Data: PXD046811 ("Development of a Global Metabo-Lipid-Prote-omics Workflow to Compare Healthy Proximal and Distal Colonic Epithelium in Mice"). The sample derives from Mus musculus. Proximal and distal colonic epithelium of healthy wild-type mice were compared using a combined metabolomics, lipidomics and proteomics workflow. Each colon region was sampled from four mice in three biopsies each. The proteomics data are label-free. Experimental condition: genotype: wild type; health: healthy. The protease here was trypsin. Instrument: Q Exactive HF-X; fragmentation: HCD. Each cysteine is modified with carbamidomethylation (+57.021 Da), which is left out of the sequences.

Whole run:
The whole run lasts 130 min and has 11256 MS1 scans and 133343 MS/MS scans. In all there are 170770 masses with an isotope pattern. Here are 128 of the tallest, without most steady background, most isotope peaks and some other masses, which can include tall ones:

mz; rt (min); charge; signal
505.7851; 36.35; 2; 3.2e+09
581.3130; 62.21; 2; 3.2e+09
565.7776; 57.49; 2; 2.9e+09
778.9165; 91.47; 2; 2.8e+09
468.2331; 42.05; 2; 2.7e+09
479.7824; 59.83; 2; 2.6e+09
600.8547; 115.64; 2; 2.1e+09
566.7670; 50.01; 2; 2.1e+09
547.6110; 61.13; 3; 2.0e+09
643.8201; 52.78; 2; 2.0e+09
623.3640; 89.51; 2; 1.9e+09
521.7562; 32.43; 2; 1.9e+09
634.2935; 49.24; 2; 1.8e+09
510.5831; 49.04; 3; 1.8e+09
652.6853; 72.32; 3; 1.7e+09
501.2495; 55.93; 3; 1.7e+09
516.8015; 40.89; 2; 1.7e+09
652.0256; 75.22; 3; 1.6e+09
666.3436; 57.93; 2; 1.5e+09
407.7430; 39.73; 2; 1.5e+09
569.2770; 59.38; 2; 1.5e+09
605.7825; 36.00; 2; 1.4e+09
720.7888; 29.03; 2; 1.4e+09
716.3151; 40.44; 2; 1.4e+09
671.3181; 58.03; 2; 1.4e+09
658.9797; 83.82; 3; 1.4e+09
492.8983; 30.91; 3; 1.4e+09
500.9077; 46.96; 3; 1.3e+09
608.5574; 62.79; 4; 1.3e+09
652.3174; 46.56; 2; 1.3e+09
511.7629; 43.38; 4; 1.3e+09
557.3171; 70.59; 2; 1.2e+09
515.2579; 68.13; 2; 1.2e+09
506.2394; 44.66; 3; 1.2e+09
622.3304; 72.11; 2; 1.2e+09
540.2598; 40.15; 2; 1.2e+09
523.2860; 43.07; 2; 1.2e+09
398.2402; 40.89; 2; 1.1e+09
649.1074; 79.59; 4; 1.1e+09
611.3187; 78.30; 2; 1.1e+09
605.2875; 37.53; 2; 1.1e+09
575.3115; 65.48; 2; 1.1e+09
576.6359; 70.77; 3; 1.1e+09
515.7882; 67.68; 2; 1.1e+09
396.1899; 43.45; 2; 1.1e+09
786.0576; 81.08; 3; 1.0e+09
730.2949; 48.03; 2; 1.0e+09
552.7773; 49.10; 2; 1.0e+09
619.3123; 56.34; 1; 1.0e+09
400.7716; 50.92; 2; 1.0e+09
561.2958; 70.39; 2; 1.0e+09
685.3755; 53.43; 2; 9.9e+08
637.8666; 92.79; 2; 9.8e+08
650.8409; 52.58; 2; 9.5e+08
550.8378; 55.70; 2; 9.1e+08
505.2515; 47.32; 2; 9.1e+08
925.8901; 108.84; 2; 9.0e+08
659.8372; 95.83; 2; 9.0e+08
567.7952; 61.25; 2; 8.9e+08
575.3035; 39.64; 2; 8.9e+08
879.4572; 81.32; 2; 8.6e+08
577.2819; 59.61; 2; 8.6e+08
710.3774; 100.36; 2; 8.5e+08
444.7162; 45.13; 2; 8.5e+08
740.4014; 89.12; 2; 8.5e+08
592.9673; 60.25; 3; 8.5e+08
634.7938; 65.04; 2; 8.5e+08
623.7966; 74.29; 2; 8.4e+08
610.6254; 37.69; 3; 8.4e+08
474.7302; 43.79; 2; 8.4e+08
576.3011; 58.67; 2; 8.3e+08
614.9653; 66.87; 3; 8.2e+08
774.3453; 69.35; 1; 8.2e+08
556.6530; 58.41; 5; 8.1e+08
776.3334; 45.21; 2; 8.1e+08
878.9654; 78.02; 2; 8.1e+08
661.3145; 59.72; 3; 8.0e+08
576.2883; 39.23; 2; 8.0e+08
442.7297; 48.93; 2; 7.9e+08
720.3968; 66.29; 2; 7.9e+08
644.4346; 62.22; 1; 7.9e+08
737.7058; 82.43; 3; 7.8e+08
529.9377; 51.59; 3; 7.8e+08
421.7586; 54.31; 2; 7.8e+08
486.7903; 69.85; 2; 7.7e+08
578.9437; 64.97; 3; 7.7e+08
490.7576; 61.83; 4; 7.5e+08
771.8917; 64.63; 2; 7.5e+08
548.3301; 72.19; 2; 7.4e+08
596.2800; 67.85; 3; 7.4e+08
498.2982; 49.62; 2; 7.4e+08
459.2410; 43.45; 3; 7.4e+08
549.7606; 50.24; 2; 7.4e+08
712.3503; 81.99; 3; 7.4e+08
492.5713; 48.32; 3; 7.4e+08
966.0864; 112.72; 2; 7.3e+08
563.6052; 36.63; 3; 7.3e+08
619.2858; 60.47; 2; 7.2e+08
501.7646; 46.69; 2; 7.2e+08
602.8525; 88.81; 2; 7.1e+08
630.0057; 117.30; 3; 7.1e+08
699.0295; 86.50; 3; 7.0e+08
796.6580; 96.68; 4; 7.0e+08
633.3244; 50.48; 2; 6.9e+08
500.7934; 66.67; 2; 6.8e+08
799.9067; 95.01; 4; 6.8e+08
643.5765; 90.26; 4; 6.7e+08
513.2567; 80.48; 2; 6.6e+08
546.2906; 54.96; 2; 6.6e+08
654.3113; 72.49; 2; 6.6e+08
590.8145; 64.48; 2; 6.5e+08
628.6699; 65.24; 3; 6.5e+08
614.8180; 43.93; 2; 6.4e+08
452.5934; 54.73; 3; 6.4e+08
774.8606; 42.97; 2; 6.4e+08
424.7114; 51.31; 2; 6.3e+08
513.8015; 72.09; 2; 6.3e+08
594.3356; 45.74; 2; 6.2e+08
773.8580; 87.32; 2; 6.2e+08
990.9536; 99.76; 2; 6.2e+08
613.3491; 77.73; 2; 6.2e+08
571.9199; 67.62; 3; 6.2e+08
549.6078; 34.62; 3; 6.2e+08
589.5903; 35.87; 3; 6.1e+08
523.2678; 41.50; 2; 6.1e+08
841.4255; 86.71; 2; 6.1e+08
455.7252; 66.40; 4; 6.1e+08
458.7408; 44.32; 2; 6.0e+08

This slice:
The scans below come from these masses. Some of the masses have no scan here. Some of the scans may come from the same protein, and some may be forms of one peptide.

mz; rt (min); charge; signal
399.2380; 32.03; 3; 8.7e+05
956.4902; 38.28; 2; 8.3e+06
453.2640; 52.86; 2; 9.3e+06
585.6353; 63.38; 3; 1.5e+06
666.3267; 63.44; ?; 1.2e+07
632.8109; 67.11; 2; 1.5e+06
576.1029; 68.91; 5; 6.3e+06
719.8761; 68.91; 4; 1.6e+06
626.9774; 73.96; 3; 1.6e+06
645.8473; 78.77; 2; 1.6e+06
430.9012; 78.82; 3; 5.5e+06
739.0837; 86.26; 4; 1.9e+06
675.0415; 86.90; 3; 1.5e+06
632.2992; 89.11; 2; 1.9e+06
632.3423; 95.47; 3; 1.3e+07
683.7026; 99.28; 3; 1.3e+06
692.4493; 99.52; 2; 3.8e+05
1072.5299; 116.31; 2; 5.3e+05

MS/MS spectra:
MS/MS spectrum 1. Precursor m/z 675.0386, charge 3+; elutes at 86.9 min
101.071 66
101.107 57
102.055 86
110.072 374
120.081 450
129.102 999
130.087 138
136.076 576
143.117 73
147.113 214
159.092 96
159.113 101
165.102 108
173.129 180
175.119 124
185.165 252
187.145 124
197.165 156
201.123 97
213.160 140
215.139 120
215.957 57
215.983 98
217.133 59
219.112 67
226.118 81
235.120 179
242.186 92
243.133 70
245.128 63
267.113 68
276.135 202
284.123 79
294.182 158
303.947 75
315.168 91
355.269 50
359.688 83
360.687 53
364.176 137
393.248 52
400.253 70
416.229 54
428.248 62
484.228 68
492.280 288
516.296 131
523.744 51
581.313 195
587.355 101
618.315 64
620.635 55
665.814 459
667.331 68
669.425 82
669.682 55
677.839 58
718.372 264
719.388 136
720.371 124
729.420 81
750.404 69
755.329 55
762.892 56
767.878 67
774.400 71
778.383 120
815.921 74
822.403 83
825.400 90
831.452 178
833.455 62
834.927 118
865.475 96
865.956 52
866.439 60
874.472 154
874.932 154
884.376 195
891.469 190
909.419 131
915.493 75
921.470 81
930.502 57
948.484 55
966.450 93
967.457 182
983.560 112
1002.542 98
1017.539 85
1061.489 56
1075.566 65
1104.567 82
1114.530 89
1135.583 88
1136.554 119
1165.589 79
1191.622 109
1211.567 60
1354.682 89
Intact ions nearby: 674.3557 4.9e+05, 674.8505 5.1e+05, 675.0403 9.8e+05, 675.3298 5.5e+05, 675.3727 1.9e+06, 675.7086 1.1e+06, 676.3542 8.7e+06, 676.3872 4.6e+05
First choice: KILGSGIYSSSVLHGMVFK [99%]
Protein: T-complex protein 1 subunit theta (Cct8, P42932)
Annotation: 147.11 is y1; 294.18 is y2; 393.25 is y3; 581.31 is y5; 718.37 is y6; 359.69 is y6++; 831.45 is y7; 416.23 is y7++; 1017.54 is y9; 1104.57 is y10; 1191.62 is y11; 1354.68 is y12; 677.84 is y12++; 762.89 is y14++; 834.93 is y16++; 891.47 is y17++; 242.19 is b2; 355.27 is b3; 669.43 is b7; 750.40 is b15++; 815.92 is b16++; 865.48 is b17++; 129.10 is y1-H2O; 130.09 is y1-NH3; 1075.57 is b11-H2O; 930.50 is b18-NH3++; 101.11 is a1; 315.17 is LGSG internal; 110.07 is imm H; 120.08 is imm F; 136.08 is imm Y

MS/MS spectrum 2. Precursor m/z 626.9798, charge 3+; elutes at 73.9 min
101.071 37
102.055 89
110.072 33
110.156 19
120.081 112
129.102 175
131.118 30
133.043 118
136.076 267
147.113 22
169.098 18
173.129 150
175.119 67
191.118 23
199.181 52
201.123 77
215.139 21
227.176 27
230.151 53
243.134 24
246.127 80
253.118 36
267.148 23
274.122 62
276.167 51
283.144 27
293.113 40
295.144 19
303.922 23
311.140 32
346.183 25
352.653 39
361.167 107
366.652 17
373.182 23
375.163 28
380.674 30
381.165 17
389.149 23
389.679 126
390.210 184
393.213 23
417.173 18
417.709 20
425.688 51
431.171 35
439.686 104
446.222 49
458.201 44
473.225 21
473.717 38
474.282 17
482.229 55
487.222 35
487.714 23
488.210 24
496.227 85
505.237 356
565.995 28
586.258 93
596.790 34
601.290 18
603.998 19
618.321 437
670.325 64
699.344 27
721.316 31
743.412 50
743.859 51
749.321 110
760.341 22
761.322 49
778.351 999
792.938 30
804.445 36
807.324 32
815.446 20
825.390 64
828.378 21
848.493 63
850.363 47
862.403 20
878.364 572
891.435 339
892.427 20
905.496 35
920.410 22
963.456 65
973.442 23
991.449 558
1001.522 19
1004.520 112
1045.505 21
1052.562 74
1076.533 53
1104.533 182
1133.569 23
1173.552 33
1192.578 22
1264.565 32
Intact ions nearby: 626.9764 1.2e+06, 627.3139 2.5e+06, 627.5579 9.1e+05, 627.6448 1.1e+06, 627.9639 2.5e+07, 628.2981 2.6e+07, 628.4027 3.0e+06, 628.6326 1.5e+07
First choice: TKYFFFDDGNGLKGNR [90%]
Protein: Signal peptidase complex subunit 3 (Spcs3, Q6ZWQ7)
Annotation: 175.12 is y1; 346.18 is y3; 474.28 is y4; 815.45 is y8; 1045.51 is y10; 1192.58 is y11; 596.79 is y11++; 670.33 is y12++; 743.86 is y13++; 825.39 is y14++; 230.15 is b2; 393.21 is b3; 120.08 is imm F; 136.08 is imm Y
Probably co-isolated: ADRDQYELLCLDNTR, charge 3, m/z 627.96; its peaks: 276.17 is y2; 390.21 is y3; 458.20 is b4; 505.24 is y4; 586.26 is b5; 618.32 is y5; 749.32 is b6; 778.35 is y6; 878.36 is b7; 891.44 is y7; 991.45 is b8; 1004.52 is y8; 1104.53 is b9; 1133.57 is y9; 1264.57 is b10

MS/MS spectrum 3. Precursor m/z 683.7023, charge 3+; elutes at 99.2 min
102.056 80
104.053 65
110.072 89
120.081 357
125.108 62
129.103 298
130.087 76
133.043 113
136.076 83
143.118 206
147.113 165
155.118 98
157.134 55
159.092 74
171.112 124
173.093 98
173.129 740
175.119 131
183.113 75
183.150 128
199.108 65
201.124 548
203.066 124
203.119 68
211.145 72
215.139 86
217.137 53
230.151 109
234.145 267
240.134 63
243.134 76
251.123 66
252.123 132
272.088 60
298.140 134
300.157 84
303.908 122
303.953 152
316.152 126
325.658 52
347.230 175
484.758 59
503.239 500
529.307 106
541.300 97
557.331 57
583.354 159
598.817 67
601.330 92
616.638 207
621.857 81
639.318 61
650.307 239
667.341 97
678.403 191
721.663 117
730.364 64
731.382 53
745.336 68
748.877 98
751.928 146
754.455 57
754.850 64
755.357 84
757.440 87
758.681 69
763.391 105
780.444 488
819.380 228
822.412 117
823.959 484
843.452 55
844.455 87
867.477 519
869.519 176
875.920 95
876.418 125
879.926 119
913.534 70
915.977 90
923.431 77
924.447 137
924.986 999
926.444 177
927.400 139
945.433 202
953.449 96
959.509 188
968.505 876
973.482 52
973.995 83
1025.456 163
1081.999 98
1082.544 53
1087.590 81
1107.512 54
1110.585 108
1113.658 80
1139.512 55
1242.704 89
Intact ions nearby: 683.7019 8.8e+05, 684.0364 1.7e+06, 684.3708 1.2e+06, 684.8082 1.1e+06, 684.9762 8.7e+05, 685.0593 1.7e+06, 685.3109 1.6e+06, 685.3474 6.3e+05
First choice: LSDSSGFLESIRPALELSK [99%]
Protein: Baculoviral IAP repeat-containing protein 1a (Naip1, Q9QWK5) (or a close relative)
Annotation: 147.11 is y1; 234.15 is y2; 347.23 is y3; 757.44 is y7; 913.53 is y8; 1113.66 is y10; 557.33 is y10++; 1242.70 is y11; 621.86 is y11++; 678.40 is y12++; 751.93 is y13++; 780.44 is y14++; 823.96 is y15++; 867.48 is y16++; 924.99 is y17++; 968.51 is y18++; 201.12 is b2; 316.15 is b3; 129.10 is y1-H2O; 130.09 is y1-NH3; 915.98 is y17-H2O++; 959.51 is y18-H2O++; 183.11 is b2-H2O; 298.14 is b3-H2O; 173.13 is a2; 203.07 is SD internal; 215.14 is LE-CO internal; 243.13 is LE internal; 102.06 is imm E; 120.08 is imm F
Probably co-isolated: EAPFTHFDPSCLFPACR, charge 3, m/z 684.64; its peaks: 175.12 is y1; 503.24 is y4; 650.31 is y5; 763.39 is y6; 1107.51 is y9

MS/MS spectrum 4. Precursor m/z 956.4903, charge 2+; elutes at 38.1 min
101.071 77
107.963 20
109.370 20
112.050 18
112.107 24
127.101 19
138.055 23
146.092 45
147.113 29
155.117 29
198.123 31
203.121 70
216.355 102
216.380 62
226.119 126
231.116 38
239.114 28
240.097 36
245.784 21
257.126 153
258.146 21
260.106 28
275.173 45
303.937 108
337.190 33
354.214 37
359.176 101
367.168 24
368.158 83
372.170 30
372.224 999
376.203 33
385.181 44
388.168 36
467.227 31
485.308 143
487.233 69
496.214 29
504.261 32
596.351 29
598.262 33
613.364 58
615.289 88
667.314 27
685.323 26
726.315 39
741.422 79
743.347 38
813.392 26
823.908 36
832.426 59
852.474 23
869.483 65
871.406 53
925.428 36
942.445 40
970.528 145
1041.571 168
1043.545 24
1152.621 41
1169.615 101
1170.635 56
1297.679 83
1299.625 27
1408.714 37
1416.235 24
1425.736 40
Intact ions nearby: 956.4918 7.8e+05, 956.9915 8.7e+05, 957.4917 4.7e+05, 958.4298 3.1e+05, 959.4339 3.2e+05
First choice: VMQQQQQATQQQLPQK [99%]
Protein: Splicing factor 3A subunit 1 (Sf3a1, Q8K4Z5)
Annotation: 147.11 is y1; 275.17 is y2; 372.22 is y3; 485.31 is y4; 613.36 is y5; 741.42 is y6; 869.48 is y7; 970.53 is y8; 1041.57 is y9; 1169.62 is y10; 1297.68 is y11; 1425.74 is y12; 231.12 is b2; 359.18 is b3; 487.23 is b4; 615.29 is b5; 743.35 is b6; 871.41 is b7; 942.45 is b8; 1299.63 is b11; 258.15 is y2-NH3; 354.21 is y3-H2O; 596.35 is y5-NH3; 1408.71 is y12-NH3; 832.43 is y14-H2O++; 598.26 is b5-NH3; 726.32 is b6-NH3; 925.43 is b8-NH3; 203.12 is a2; 198.12 is PQ-CO internal; 226.12 is PQ internal; 257.13 is QQ internal; 260.11 is MQ internal; 385.18 is QQQ internal; 388.17 is MQQ internal; 101.07 is imm Q

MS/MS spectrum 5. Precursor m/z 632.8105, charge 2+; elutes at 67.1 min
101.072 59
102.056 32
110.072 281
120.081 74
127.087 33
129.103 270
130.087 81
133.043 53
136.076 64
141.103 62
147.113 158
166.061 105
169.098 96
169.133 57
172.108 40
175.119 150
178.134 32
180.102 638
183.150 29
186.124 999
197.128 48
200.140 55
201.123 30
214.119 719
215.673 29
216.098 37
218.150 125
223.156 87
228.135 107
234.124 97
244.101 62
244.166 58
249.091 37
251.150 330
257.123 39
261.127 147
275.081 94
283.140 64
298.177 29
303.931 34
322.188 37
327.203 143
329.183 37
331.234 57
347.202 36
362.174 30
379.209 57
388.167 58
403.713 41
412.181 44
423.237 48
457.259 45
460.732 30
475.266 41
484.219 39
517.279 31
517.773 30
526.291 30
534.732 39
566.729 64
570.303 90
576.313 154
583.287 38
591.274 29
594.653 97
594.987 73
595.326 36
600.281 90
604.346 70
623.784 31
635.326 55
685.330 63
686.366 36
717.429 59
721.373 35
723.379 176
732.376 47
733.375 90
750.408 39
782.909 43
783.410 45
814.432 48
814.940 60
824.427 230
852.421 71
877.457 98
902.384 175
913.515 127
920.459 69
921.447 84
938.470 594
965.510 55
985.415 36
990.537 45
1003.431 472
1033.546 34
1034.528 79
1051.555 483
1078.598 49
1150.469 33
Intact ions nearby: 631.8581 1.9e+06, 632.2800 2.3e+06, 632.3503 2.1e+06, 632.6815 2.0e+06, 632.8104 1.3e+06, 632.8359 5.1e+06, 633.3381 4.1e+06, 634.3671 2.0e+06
First choice: CNLCLTTNLR [90%]
Protein: RING finger and CHY zinc finger domain-containing protein 1 (Rchy1, Q9CR50)
Annotation: 175.12 is y1; 604.35 is y5; 717.43 is y6; 877.46 is y7; 990.54 is y8; 275.08 is b2; 388.17 is b3; 133.04 is a1
Probably co-isolated: LM[Oxidation]TGCDFTFR, charge 2, m/z 632.28; its peaks: 261.13 is b2; 322.19 is y2; 362.17 is b3; 423.24 is y3; 570.30 is y4; 685.33 is y5; 902.38 is y7; 1003.43 is y8; 1150.47 is y9

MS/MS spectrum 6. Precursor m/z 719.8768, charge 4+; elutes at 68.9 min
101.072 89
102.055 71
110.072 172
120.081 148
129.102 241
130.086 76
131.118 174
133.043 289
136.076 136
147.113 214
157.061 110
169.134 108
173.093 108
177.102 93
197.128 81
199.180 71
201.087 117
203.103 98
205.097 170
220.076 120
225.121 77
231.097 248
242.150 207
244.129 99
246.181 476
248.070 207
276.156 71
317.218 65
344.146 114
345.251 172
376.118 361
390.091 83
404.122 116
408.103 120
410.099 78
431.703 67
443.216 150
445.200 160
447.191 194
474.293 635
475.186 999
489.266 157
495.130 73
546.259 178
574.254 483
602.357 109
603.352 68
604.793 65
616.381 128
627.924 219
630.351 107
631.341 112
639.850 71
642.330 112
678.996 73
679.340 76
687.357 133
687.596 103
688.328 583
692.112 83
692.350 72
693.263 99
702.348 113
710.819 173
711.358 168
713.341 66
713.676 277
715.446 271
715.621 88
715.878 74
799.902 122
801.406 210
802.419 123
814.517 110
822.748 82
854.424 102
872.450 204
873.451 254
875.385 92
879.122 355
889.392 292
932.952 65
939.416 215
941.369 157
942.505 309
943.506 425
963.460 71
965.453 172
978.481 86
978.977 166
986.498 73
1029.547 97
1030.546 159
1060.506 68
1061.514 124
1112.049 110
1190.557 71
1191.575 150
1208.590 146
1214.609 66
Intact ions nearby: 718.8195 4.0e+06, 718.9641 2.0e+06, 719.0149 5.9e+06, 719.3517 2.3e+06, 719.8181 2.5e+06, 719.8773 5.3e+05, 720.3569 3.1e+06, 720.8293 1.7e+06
First choice: LQGLNKPVYHQLSDCGDHVVIINTR [90%]
Protein: Large ribosomal subunit protein uL13m (Mrpl13, Q9D1P0)
Annotation: 616.38 is y5; 715.45 is y6; 814.52 is y7; 642.33 is y11++; 799.90 is y14++; 1112.05 is y19++; 879.12 is y23+++; 242.15 is b2; 639.85 is b11++; 963.46 is b17++; 688.33 is b18+++; 225.12 is b2-NH3; 631.34 is b11-NH3++; 715.62 is p-NH3++++; 101.07 is imm Q; 110.07 is imm H; 133.04 is imm C(cam); 136.08 is imm Y; 715.88 is p-NH3++++ isotope
Probably co-isolated: CSCSPGWIGDGIK, charge 2, m/z 718.82; its peaks: 147.11 is y1; 248.07 is b2; 317.22 is y3; 408.10 is b3; 489.27 is y5; 495.13 is b4; 942.51 is y9

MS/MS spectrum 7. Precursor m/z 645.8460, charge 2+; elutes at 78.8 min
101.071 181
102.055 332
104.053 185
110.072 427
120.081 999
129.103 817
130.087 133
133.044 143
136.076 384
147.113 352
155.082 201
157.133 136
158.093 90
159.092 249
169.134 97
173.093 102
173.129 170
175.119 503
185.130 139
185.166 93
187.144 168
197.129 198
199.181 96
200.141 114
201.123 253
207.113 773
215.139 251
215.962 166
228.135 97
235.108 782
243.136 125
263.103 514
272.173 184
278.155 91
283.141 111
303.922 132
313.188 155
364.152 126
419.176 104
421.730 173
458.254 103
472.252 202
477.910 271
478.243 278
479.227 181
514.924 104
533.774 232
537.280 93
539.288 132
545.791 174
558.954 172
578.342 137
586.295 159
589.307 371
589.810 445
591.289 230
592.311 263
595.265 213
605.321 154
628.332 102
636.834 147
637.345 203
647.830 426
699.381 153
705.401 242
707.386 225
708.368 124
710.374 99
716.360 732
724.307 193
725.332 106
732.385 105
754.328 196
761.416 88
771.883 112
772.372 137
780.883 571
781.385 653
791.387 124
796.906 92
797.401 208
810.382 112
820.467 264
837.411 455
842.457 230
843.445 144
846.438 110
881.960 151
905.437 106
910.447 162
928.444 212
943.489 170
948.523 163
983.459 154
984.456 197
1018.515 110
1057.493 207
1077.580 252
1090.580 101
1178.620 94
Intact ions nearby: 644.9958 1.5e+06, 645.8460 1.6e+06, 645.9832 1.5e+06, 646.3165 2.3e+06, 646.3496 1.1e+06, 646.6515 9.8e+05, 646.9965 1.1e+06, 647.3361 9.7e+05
First choice: ISFTHIISNMK [99%]
Protein: Small ribosomal subunit protein mS31 (Mrps31, Q61733)
Annotation: 147.11 is y1; 278.16 is y2; 479.23 is y4; 592.31 is y5; 705.40 is y6; 842.46 is y7; 421.73 is y7++; 943.49 is y8; 472.25 is y8++; 1090.58 is y9; 545.79 is y9++; 589.31 is y10++; 201.12 is b2; 586.30 is b5; 699.38 is b6; 129.10 is y1-H2O; 130.09 is y1-NH3; 537.28 is y9-NH3++; 173.13 is a2; 636.83 is p-H2O++; 637.35 is p-NH3++; 104.05 is imm M; 110.07 is imm H; 120.08 is imm F; 589.81 is y10++ isotope
Probably co-isolated: SFEMSSFVETK, charge 2, m/z 646.30; its peaks: 235.11 is b2; 364.15 is b3; 710.37 is y6; 797.40 is y7; 928.44 is y8; 1057.49 is y9

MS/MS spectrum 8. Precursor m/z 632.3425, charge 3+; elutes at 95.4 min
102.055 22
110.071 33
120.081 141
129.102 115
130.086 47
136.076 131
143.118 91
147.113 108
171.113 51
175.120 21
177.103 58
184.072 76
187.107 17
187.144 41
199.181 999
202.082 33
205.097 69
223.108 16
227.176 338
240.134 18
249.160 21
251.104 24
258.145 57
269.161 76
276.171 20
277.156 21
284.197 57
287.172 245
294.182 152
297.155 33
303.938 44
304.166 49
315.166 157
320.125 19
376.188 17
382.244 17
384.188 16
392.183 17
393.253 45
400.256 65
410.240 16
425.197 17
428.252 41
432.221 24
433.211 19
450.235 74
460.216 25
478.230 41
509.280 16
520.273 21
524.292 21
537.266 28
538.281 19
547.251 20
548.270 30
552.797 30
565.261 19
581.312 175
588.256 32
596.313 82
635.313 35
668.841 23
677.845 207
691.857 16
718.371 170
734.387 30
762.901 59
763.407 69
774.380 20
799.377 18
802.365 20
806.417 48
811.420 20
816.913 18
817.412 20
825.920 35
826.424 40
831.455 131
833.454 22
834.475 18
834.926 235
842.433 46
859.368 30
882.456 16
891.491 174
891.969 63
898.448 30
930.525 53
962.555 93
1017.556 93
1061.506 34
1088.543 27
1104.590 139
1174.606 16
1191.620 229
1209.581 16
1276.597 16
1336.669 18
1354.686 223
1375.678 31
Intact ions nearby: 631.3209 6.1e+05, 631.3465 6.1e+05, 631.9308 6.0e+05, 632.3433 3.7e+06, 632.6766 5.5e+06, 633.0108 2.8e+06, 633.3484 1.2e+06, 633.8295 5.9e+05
Relative to scan 1, the neutral mass is about 128.09 Da lighter. Shared peaks include that scan's y7, y9, y10, y11, y12, y12++, y14++ and y16++. Moved by the same mass: that scan's b3 to 227.18 (b2 here).
First choice: ILGSGIYSSSVLHGMVFK [99%]
Protein: T-complex protein 1 subunit theta (Cct8, P42932)
Annotation: 147.11 is y1; 294.18 is y2; 393.25 is y3; 524.29 is y4; 581.31 is y5; 718.37 is y6; 831.46 is y7; 930.53 is y8; 1017.56 is y9; 509.28 is y9++; 1104.59 is y10; 552.80 is y10++; 1191.62 is y11; 596.31 is y11++; 1354.69 is y12; 677.85 is y12++; 734.39 is y13++; 762.90 is y14++; 806.42 is y15++; 834.93 is y16++; 227.18 is b2; 284.20 is b3; 428.25 is b5; 129.10 is y1-H2O; 130.09 is y1-NH3; 276.17 is y2-H2O; 277.16 is y2-NH3; 1336.67 is y12-H2O; 668.84 is y12-H2O++; 825.92 is y16-H2O++; 882.46 is y17-H2O++; 410.24 is b5-H2O; 199.18 is a2; 400.26 is a5; 143.12 is LG-CO internal; 171.11 is LG internal; 184.07 is GSG-H2O internal; 187.11 is SV internal; 202.08 is GSG internal; 223.11 is YS-CO internal; 240.13 is LGS-H2O internal; 251.10 is YS internal; 258.15 is LGS internal; 315.17 is LGSG internal; 425.20 is HGMV internal; 110.07 is imm H; 120.08 is imm F; 136.08 is imm Y; 763.41 is y14++ isotope; 826.42 is y16-H2O++ isotope

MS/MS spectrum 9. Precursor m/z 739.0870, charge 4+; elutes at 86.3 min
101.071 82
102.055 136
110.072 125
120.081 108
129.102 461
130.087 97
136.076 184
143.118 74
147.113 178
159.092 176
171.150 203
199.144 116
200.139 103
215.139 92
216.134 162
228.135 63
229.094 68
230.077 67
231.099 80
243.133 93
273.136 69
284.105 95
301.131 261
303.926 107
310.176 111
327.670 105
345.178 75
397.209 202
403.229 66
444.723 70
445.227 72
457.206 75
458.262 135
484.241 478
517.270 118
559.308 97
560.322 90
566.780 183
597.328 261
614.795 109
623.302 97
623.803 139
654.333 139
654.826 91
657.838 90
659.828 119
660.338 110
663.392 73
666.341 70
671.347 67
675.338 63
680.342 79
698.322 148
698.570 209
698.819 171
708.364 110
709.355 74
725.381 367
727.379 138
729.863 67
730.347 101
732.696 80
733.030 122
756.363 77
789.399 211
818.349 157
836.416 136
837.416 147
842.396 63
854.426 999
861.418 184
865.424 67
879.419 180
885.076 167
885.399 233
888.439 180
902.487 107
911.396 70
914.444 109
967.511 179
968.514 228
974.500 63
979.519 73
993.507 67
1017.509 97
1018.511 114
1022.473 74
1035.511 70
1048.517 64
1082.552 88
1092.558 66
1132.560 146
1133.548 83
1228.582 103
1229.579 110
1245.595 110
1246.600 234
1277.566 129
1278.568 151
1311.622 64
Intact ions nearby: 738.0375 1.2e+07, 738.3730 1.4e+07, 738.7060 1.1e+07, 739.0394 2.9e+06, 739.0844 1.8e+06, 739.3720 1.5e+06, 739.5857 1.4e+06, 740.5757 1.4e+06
First choice: YHEEEARLESFEDWPFYAHGTSPR [90%]
Protein: Baculoviral IAP repeat-containing protein 1a (Naip1, Q9QWK5) (or a close relative)
Annotation: 517.27 is y5; 654.33 is y6; 327.67 is y6++; 725.38 is y7; 888.44 is y8; 444.72 is y8++; 1035.51 is y9; 1132.56 is y10; 566.78 is y10++; 659.83 is y11++; 1133.55 is y19++; 885.08 is y22+++; 698.32 is y23++++; 301.13 is b2; 818.35 is b13++; 911.40 is b14++; 1017.51 is y9-H2O; 273.14 is a2; 102.06 is imm E; 110.07 is imm H; 120.08 is imm F; 136.08 is imm Y; 159.09 is imm W; 445.23 is y8++ isotope; 698.57 is y23++++ isotope; 698.82 is y23++++ 2nd isotope; 1018.51 is y9-H2O isotope
Probably co-isolated: SKELTTEIDNNIEQISSYK, charge 3, m/z 738.04; its peaks: 147.11 is y1; 216.13 is b2; 310.18 is y2; 345.18 is b3; 397.21 is y3; 458.26 is b4; 484.24 is y4; 559.31 is b5; 597.33 is y5; 789.40 is b7; 854.43 is y7; 902.49 is b8; 967.51 is y8

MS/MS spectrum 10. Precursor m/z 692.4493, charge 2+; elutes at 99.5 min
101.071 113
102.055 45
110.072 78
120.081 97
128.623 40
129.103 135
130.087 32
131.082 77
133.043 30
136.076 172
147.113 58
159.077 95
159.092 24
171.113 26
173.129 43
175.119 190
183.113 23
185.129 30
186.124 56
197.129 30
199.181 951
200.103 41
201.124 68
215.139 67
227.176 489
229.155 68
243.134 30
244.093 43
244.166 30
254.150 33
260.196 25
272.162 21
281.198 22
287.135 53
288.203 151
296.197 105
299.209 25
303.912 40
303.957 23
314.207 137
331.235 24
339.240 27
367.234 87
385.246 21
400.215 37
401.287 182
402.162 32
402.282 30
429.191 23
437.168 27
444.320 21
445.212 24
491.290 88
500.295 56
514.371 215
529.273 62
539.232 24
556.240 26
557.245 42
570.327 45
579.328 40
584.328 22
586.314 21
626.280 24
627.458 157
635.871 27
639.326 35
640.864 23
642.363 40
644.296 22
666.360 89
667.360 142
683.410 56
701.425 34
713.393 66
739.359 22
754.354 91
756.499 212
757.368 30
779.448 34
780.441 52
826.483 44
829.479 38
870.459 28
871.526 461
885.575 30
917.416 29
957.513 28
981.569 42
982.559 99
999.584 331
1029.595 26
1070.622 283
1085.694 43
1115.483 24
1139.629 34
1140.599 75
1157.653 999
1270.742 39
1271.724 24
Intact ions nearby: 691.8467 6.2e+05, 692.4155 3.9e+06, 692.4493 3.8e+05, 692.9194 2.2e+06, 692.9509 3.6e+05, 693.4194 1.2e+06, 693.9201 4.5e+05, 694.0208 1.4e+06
First choice: GKITVLQLSALLK [60%]
Protein: E3 ubiquitin-protein ligase UBR4 (Ubr4, A2AN08), if the peptide is right
Annotation: 147.11 is y1; 260.20 is y2; 444.32 is y4; 885.58 is y8; 1085.69 is y10; 186.12 is b2; 299.21 is b3; 129.10 is y1-H2O; 130.09 is y1-NH3; 314.21 is y6-NH3++; 281.20 is b3-H2O; 101.07 is imm Q
Probably co-isolated: LLSAQDEILLLR, charge 2, m/z 692.42; its peaks: 175.12 is y1; 227.18 is b2; 288.20 is y2; 385.25 is b4; 401.29 is y3; 514.37 is y4; 627.46 is y5; 756.50 is y6; 757.37 is b7; 870.46 is b8; 871.53 is y7; 999.58 is y8; 1070.62 is y9; 1157.65 is y10; 1270.74 is y11

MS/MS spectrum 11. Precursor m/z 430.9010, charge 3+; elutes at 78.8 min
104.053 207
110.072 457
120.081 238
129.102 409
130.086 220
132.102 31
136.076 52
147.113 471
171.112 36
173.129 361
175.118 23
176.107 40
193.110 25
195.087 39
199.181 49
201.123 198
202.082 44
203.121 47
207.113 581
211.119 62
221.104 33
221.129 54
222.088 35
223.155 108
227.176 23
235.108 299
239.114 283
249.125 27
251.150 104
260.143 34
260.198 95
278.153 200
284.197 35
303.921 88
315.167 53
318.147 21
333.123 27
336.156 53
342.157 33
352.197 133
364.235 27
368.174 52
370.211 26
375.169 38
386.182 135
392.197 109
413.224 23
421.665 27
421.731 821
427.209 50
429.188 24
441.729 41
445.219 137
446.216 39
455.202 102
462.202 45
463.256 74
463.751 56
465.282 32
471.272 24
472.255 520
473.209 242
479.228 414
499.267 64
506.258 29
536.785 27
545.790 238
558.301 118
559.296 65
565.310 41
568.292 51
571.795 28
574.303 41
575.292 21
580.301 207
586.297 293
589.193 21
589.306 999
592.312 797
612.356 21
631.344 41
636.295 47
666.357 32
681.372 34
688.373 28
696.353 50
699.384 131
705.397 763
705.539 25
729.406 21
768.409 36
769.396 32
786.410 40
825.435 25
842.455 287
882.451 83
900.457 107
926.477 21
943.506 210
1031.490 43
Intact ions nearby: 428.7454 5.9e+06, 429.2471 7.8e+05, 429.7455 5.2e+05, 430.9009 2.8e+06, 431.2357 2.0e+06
The same neutral mass as scan 7, in a different charge state and at about the same time. The peaks in common include that scan's y5, y6, y7, y7++, y8, y8++, y9++ and y10++.
First choice: ISFTHIISNMK [99%]
Protein: Small ribosomal subunit protein mS31 (Mrps31, Q61733)
Annotation: 147.11 is y1; 278.15 is y2; 392.20 is y3; 479.23 is y4; 592.31 is y5; 705.40 is y6; 842.46 is y7; 421.73 is y7++; 943.51 is y8; 472.26 is y8++; 545.79 is y9++; 589.31 is y10++; 201.12 is b2; 586.30 is b5; 699.38 is b6; 129.10 is y1-H2O; 130.09 is y1-NH3; 260.14 is y2-H2O; 375.17 is y3-NH3; 462.20 is y4-NH3; 574.30 is y5-H2O; 688.37 is y6-NH3; 825.44 is y7-NH3; 926.48 is y8-NH3; 536.79 is y9-H2O++; 580.30 is y10-H2O++; 568.29 is b5-H2O; 681.37 is b6-H2O; 173.13 is a2; 558.30 is a5; 199.18 is II-CO internal; 202.08 is SN internal; 207.11 is SF-CO internal; 211.12 is TH-CO internal; 221.10 is TH-H2O internal; 221.13 is FT-CO internal; 223.16 is HI-CO internal; 227.18 is II internal; 235.11 is SF internal; 239.11 is TH internal; 249.13 is FT internal; 251.15 is HI internal; 315.17 is ISN internal; 318.15 is SFT-H2O internal; 333.12 is SNM internal; 336.16 is SFT internal; 352.20 is THI internal; 364.24 is HII internal; 368.17 is FTH-H2O internal; 386.18 is FTH internal; 465.28 is THII internal; 499.27 is FTHI internal; 104.05 is imm M; 110.07 is imm H; 120.08 is imm F

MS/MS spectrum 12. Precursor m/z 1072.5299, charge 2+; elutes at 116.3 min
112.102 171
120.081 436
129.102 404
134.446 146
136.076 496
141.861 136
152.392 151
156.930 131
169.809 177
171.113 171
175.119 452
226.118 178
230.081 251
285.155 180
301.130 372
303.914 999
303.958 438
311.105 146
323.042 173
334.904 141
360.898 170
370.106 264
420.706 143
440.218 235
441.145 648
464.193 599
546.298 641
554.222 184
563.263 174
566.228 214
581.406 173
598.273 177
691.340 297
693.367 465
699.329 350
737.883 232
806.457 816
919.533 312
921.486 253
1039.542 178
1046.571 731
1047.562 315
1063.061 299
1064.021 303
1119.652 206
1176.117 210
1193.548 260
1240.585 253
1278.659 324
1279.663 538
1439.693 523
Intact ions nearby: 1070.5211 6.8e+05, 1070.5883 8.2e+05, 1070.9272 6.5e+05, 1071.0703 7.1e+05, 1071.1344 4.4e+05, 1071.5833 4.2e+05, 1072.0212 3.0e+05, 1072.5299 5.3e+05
First choice: LGVQCFCCSLILFGNSLR [99%]
Protein: Baculoviral IAP repeat-containing protein 1a (Naip1, Q9QWK5) (or a close relative)
Annotation: 175.12 is y1; 546.30 is y5; 693.37 is y6; 806.46 is y7; 919.53 is y8; 1119.65 is y10; 1439.69 is y12; 171.11 is b2; 1064.02 is p-NH3++; 285.16 is GVQ internal; 120.08 is imm F

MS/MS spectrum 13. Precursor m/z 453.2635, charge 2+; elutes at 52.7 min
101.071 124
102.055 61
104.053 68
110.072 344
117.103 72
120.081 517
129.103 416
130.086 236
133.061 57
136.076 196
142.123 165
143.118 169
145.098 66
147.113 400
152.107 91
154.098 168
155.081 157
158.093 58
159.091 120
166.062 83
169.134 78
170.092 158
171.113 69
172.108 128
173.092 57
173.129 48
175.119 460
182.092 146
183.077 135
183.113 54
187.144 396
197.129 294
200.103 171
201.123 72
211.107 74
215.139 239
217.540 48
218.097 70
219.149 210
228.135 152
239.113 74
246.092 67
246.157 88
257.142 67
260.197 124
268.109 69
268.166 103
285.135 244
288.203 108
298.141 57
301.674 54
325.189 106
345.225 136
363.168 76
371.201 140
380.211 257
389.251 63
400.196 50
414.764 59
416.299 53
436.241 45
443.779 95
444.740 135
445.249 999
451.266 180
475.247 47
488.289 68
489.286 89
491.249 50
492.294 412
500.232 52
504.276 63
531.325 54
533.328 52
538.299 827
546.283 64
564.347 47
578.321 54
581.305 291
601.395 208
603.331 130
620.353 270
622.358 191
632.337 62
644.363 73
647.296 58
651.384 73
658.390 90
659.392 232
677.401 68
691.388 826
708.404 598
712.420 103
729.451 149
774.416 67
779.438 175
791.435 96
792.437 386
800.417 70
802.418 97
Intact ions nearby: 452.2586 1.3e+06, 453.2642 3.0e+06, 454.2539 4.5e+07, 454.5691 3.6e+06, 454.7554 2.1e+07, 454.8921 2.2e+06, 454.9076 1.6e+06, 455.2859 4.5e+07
First choice: LTAQFVAR [99%]
Protein: Splicing factor 3A subunit 1 (Sf3a1, Q8K4Z5)
Annotation: 175.12 is y1; 246.16 is y2; 345.23 is y3; 492.29 is y4; 620.35 is y5; 691.39 is y6; 792.44 is y7; 215.14 is b2; 158.09 is y1-NH3; 603.33 is y5-NH3; 197.13 is b2-H2O; 268.17 is b3-H2O; 187.14 is a2; 101.07 is imm Q; 120.08 is imm F

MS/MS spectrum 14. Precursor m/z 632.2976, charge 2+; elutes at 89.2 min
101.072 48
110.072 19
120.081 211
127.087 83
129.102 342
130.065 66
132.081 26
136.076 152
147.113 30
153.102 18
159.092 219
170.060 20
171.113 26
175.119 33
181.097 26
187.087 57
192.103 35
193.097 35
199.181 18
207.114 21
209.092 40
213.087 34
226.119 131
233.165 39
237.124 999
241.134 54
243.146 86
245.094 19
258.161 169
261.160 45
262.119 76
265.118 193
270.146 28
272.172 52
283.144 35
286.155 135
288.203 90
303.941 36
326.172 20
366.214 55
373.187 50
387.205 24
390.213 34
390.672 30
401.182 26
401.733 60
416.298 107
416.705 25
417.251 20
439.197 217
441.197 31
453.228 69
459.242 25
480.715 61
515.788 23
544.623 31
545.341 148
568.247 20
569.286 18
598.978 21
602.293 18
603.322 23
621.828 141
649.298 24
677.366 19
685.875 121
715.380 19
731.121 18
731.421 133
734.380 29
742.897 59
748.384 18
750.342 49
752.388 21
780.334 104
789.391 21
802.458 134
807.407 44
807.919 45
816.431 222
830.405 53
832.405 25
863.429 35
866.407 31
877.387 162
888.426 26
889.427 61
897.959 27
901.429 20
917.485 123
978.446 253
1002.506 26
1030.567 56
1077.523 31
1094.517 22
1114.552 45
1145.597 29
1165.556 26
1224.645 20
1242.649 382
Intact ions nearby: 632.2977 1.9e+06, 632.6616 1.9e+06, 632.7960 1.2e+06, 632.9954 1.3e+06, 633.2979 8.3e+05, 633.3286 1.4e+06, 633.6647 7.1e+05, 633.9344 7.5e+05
First choice: VWTPPDDFRM [99%]
Protein: Large ribosomal subunit protein uL13m (Mrpl13, Q9D1P0)
Annotation: 453.23 is y3; 780.33 is y6; 390.67 is y6++; 877.39 is y7; 439.20 is y7++; 978.45 is y8; 286.16 is b2; 387.21 is b3; 480.72 is y8-H2O++; 258.16 is a2; 120.08 is imm F; 159.09 is imm W
Probably co-isolated: WVDLTMDDIR, charge 2, m/z 632.30; its peaks: 175.12 is y1; 288.20 is y2; 401.18 is b3; 649.30 is y5; 750.34 is y6; 863.43 is y7; 1077.52 is y9

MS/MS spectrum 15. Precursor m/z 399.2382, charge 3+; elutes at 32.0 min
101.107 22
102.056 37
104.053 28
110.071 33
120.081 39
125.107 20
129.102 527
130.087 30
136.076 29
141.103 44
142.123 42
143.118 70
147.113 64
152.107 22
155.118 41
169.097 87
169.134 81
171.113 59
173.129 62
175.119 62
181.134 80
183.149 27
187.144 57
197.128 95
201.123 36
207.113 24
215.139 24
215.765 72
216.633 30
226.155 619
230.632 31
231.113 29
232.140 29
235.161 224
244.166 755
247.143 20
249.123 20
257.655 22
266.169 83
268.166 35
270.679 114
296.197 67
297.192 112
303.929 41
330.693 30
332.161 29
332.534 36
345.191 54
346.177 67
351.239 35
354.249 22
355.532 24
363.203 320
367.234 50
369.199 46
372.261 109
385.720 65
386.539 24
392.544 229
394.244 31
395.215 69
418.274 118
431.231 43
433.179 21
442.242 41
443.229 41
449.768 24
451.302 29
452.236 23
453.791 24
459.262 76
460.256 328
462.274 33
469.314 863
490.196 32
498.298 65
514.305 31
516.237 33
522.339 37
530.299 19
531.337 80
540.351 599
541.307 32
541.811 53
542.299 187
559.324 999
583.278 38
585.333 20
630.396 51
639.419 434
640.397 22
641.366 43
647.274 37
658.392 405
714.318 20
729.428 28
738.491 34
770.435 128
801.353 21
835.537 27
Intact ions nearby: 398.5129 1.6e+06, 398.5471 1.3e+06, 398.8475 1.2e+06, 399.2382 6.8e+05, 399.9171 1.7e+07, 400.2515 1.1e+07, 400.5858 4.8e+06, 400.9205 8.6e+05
First choice: LSPKPCKIPR [90%]
Protein: Baculoviral IAP repeat-containing protein 1a (Naip1, Q9QWK5)
Annotation: 175.12 is y1; 770.44 is y6; 385.72 is y6++; 449.77 is y7++; 498.30 is y8++; 332.53 is y8+++; 541.81 is y9++; 201.12 is b2; 173.13 is a2; 101.11 is imm K

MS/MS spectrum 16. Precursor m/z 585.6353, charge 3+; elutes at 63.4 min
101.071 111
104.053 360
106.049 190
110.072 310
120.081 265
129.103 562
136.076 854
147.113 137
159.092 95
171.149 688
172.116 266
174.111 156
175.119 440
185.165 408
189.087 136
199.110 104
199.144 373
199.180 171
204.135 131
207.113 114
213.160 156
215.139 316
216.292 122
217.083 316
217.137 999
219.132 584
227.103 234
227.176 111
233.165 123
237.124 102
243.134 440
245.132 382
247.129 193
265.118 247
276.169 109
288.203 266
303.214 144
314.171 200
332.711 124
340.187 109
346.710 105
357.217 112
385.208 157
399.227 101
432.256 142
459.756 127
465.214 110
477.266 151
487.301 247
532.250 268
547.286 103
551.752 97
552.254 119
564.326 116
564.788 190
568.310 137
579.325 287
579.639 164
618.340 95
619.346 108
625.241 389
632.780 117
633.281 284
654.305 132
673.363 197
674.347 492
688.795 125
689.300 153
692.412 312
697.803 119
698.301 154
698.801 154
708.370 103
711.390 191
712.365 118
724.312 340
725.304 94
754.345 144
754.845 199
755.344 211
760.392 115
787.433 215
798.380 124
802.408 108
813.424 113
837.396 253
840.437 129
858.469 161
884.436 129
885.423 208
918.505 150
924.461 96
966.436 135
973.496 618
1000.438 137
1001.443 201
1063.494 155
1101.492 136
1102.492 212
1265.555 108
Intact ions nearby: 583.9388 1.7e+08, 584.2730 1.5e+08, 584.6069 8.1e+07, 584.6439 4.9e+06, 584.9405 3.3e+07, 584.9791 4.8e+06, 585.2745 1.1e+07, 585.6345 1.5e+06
First choice: KAHEILPELVCCSAK [90%]
Protein: T-complex protein 1 subunit theta (Cct8, P42932)
Annotation: 147.11 is y1; 465.21 is y4; 625.24 is y5; 724.31 is y6; 837.40 is y7; 966.44 is y8; 1063.49 is y9; 532.25 is y9++; 579.33 is b5; 692.41 is b6; 346.71 is b6++; 918.51 is b8; 459.76 is b8++; 129.10 is y1-H2O; 110.07 is imm H
Probably co-isolated: VVDALGNAIDGK, charge 2, m/z 586.32; its peaks: 199.14 is b2; 204.14 is y2; 314.17 is b3; 385.21 is b4; 674.35 is y7; 787.43 is y8; 858.47 is y9; 973.50 is y10

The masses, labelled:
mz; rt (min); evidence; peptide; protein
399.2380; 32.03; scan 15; LSPKPCKIPR; Naip1
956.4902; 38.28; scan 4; VMQQQQQATQQQLPQK; Sf3a1
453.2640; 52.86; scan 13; LTAQFVAR; Sf3a1
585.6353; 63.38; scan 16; KAHEILPELVCCSAK; Cct8
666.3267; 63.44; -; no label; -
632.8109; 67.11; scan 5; CNLCLTTNLR; Rchy1
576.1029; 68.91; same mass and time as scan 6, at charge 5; LQGLNKPVYHQLSDCGDHVVIINTR; Mrpl13
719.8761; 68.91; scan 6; LQGLNKPVYHQLSDCGDHVVIINTR; Mrpl13
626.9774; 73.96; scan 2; TKYFFFDDGNGLKGNR; Spcs3
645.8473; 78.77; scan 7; ISFTHIISNMK; Mrps31
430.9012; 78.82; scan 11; ISFTHIISNMK; Mrps31
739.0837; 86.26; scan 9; YHEEEARLESFEDWPFYAHGTSPR; Naip1 (or a close relative)
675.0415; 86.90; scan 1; KILGSGIYSSSVLHGMVFK; Cct8
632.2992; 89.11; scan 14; VWTPPDDFRM; Mrpl13
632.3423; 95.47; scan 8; ILGSGIYSSSVLHGMVFK; Cct8
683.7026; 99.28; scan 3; LSDSSGFLESIRPALELSK; Naip1 (or a close relative)
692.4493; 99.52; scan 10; GKITVLQLSALLK (uncertain); Ubr4, if the peptide is right
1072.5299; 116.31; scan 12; LGVQCFCCSLILFGNSLR; Naip1 (or a close relative)

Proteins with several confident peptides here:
- Scans 1, 8 and 16: 3 peptides of T-complex protein 1 subunit theta (Cct8, P42932). These scans cover residues 138-152 and 206-224 of its 548 residues.
- Scans 3, 9, 12 and 15: 4 peptides of Baculoviral IAP repeat-containing protein 1a (Naip1, Q9QWK5). These scans cover residues 93-110, 156-179, 992-1001 and 1034-1052 of its 1403 residues. 3 of the peptides could also come from a close relative.
- Scans 4 and 13: 2 peptides of Splicing factor 3A subunit 1 (Sf3a1, Q8K4Z5). These scans cover residues 116-131 and 169-176 of its 791 residues.
- Scans 6 and 14: 2 peptides of Large ribosomal subunit protein uL13m (Mrpl13, Q9D1P0). These scans cover residues 39-63 and 169-178 of its 178 residues.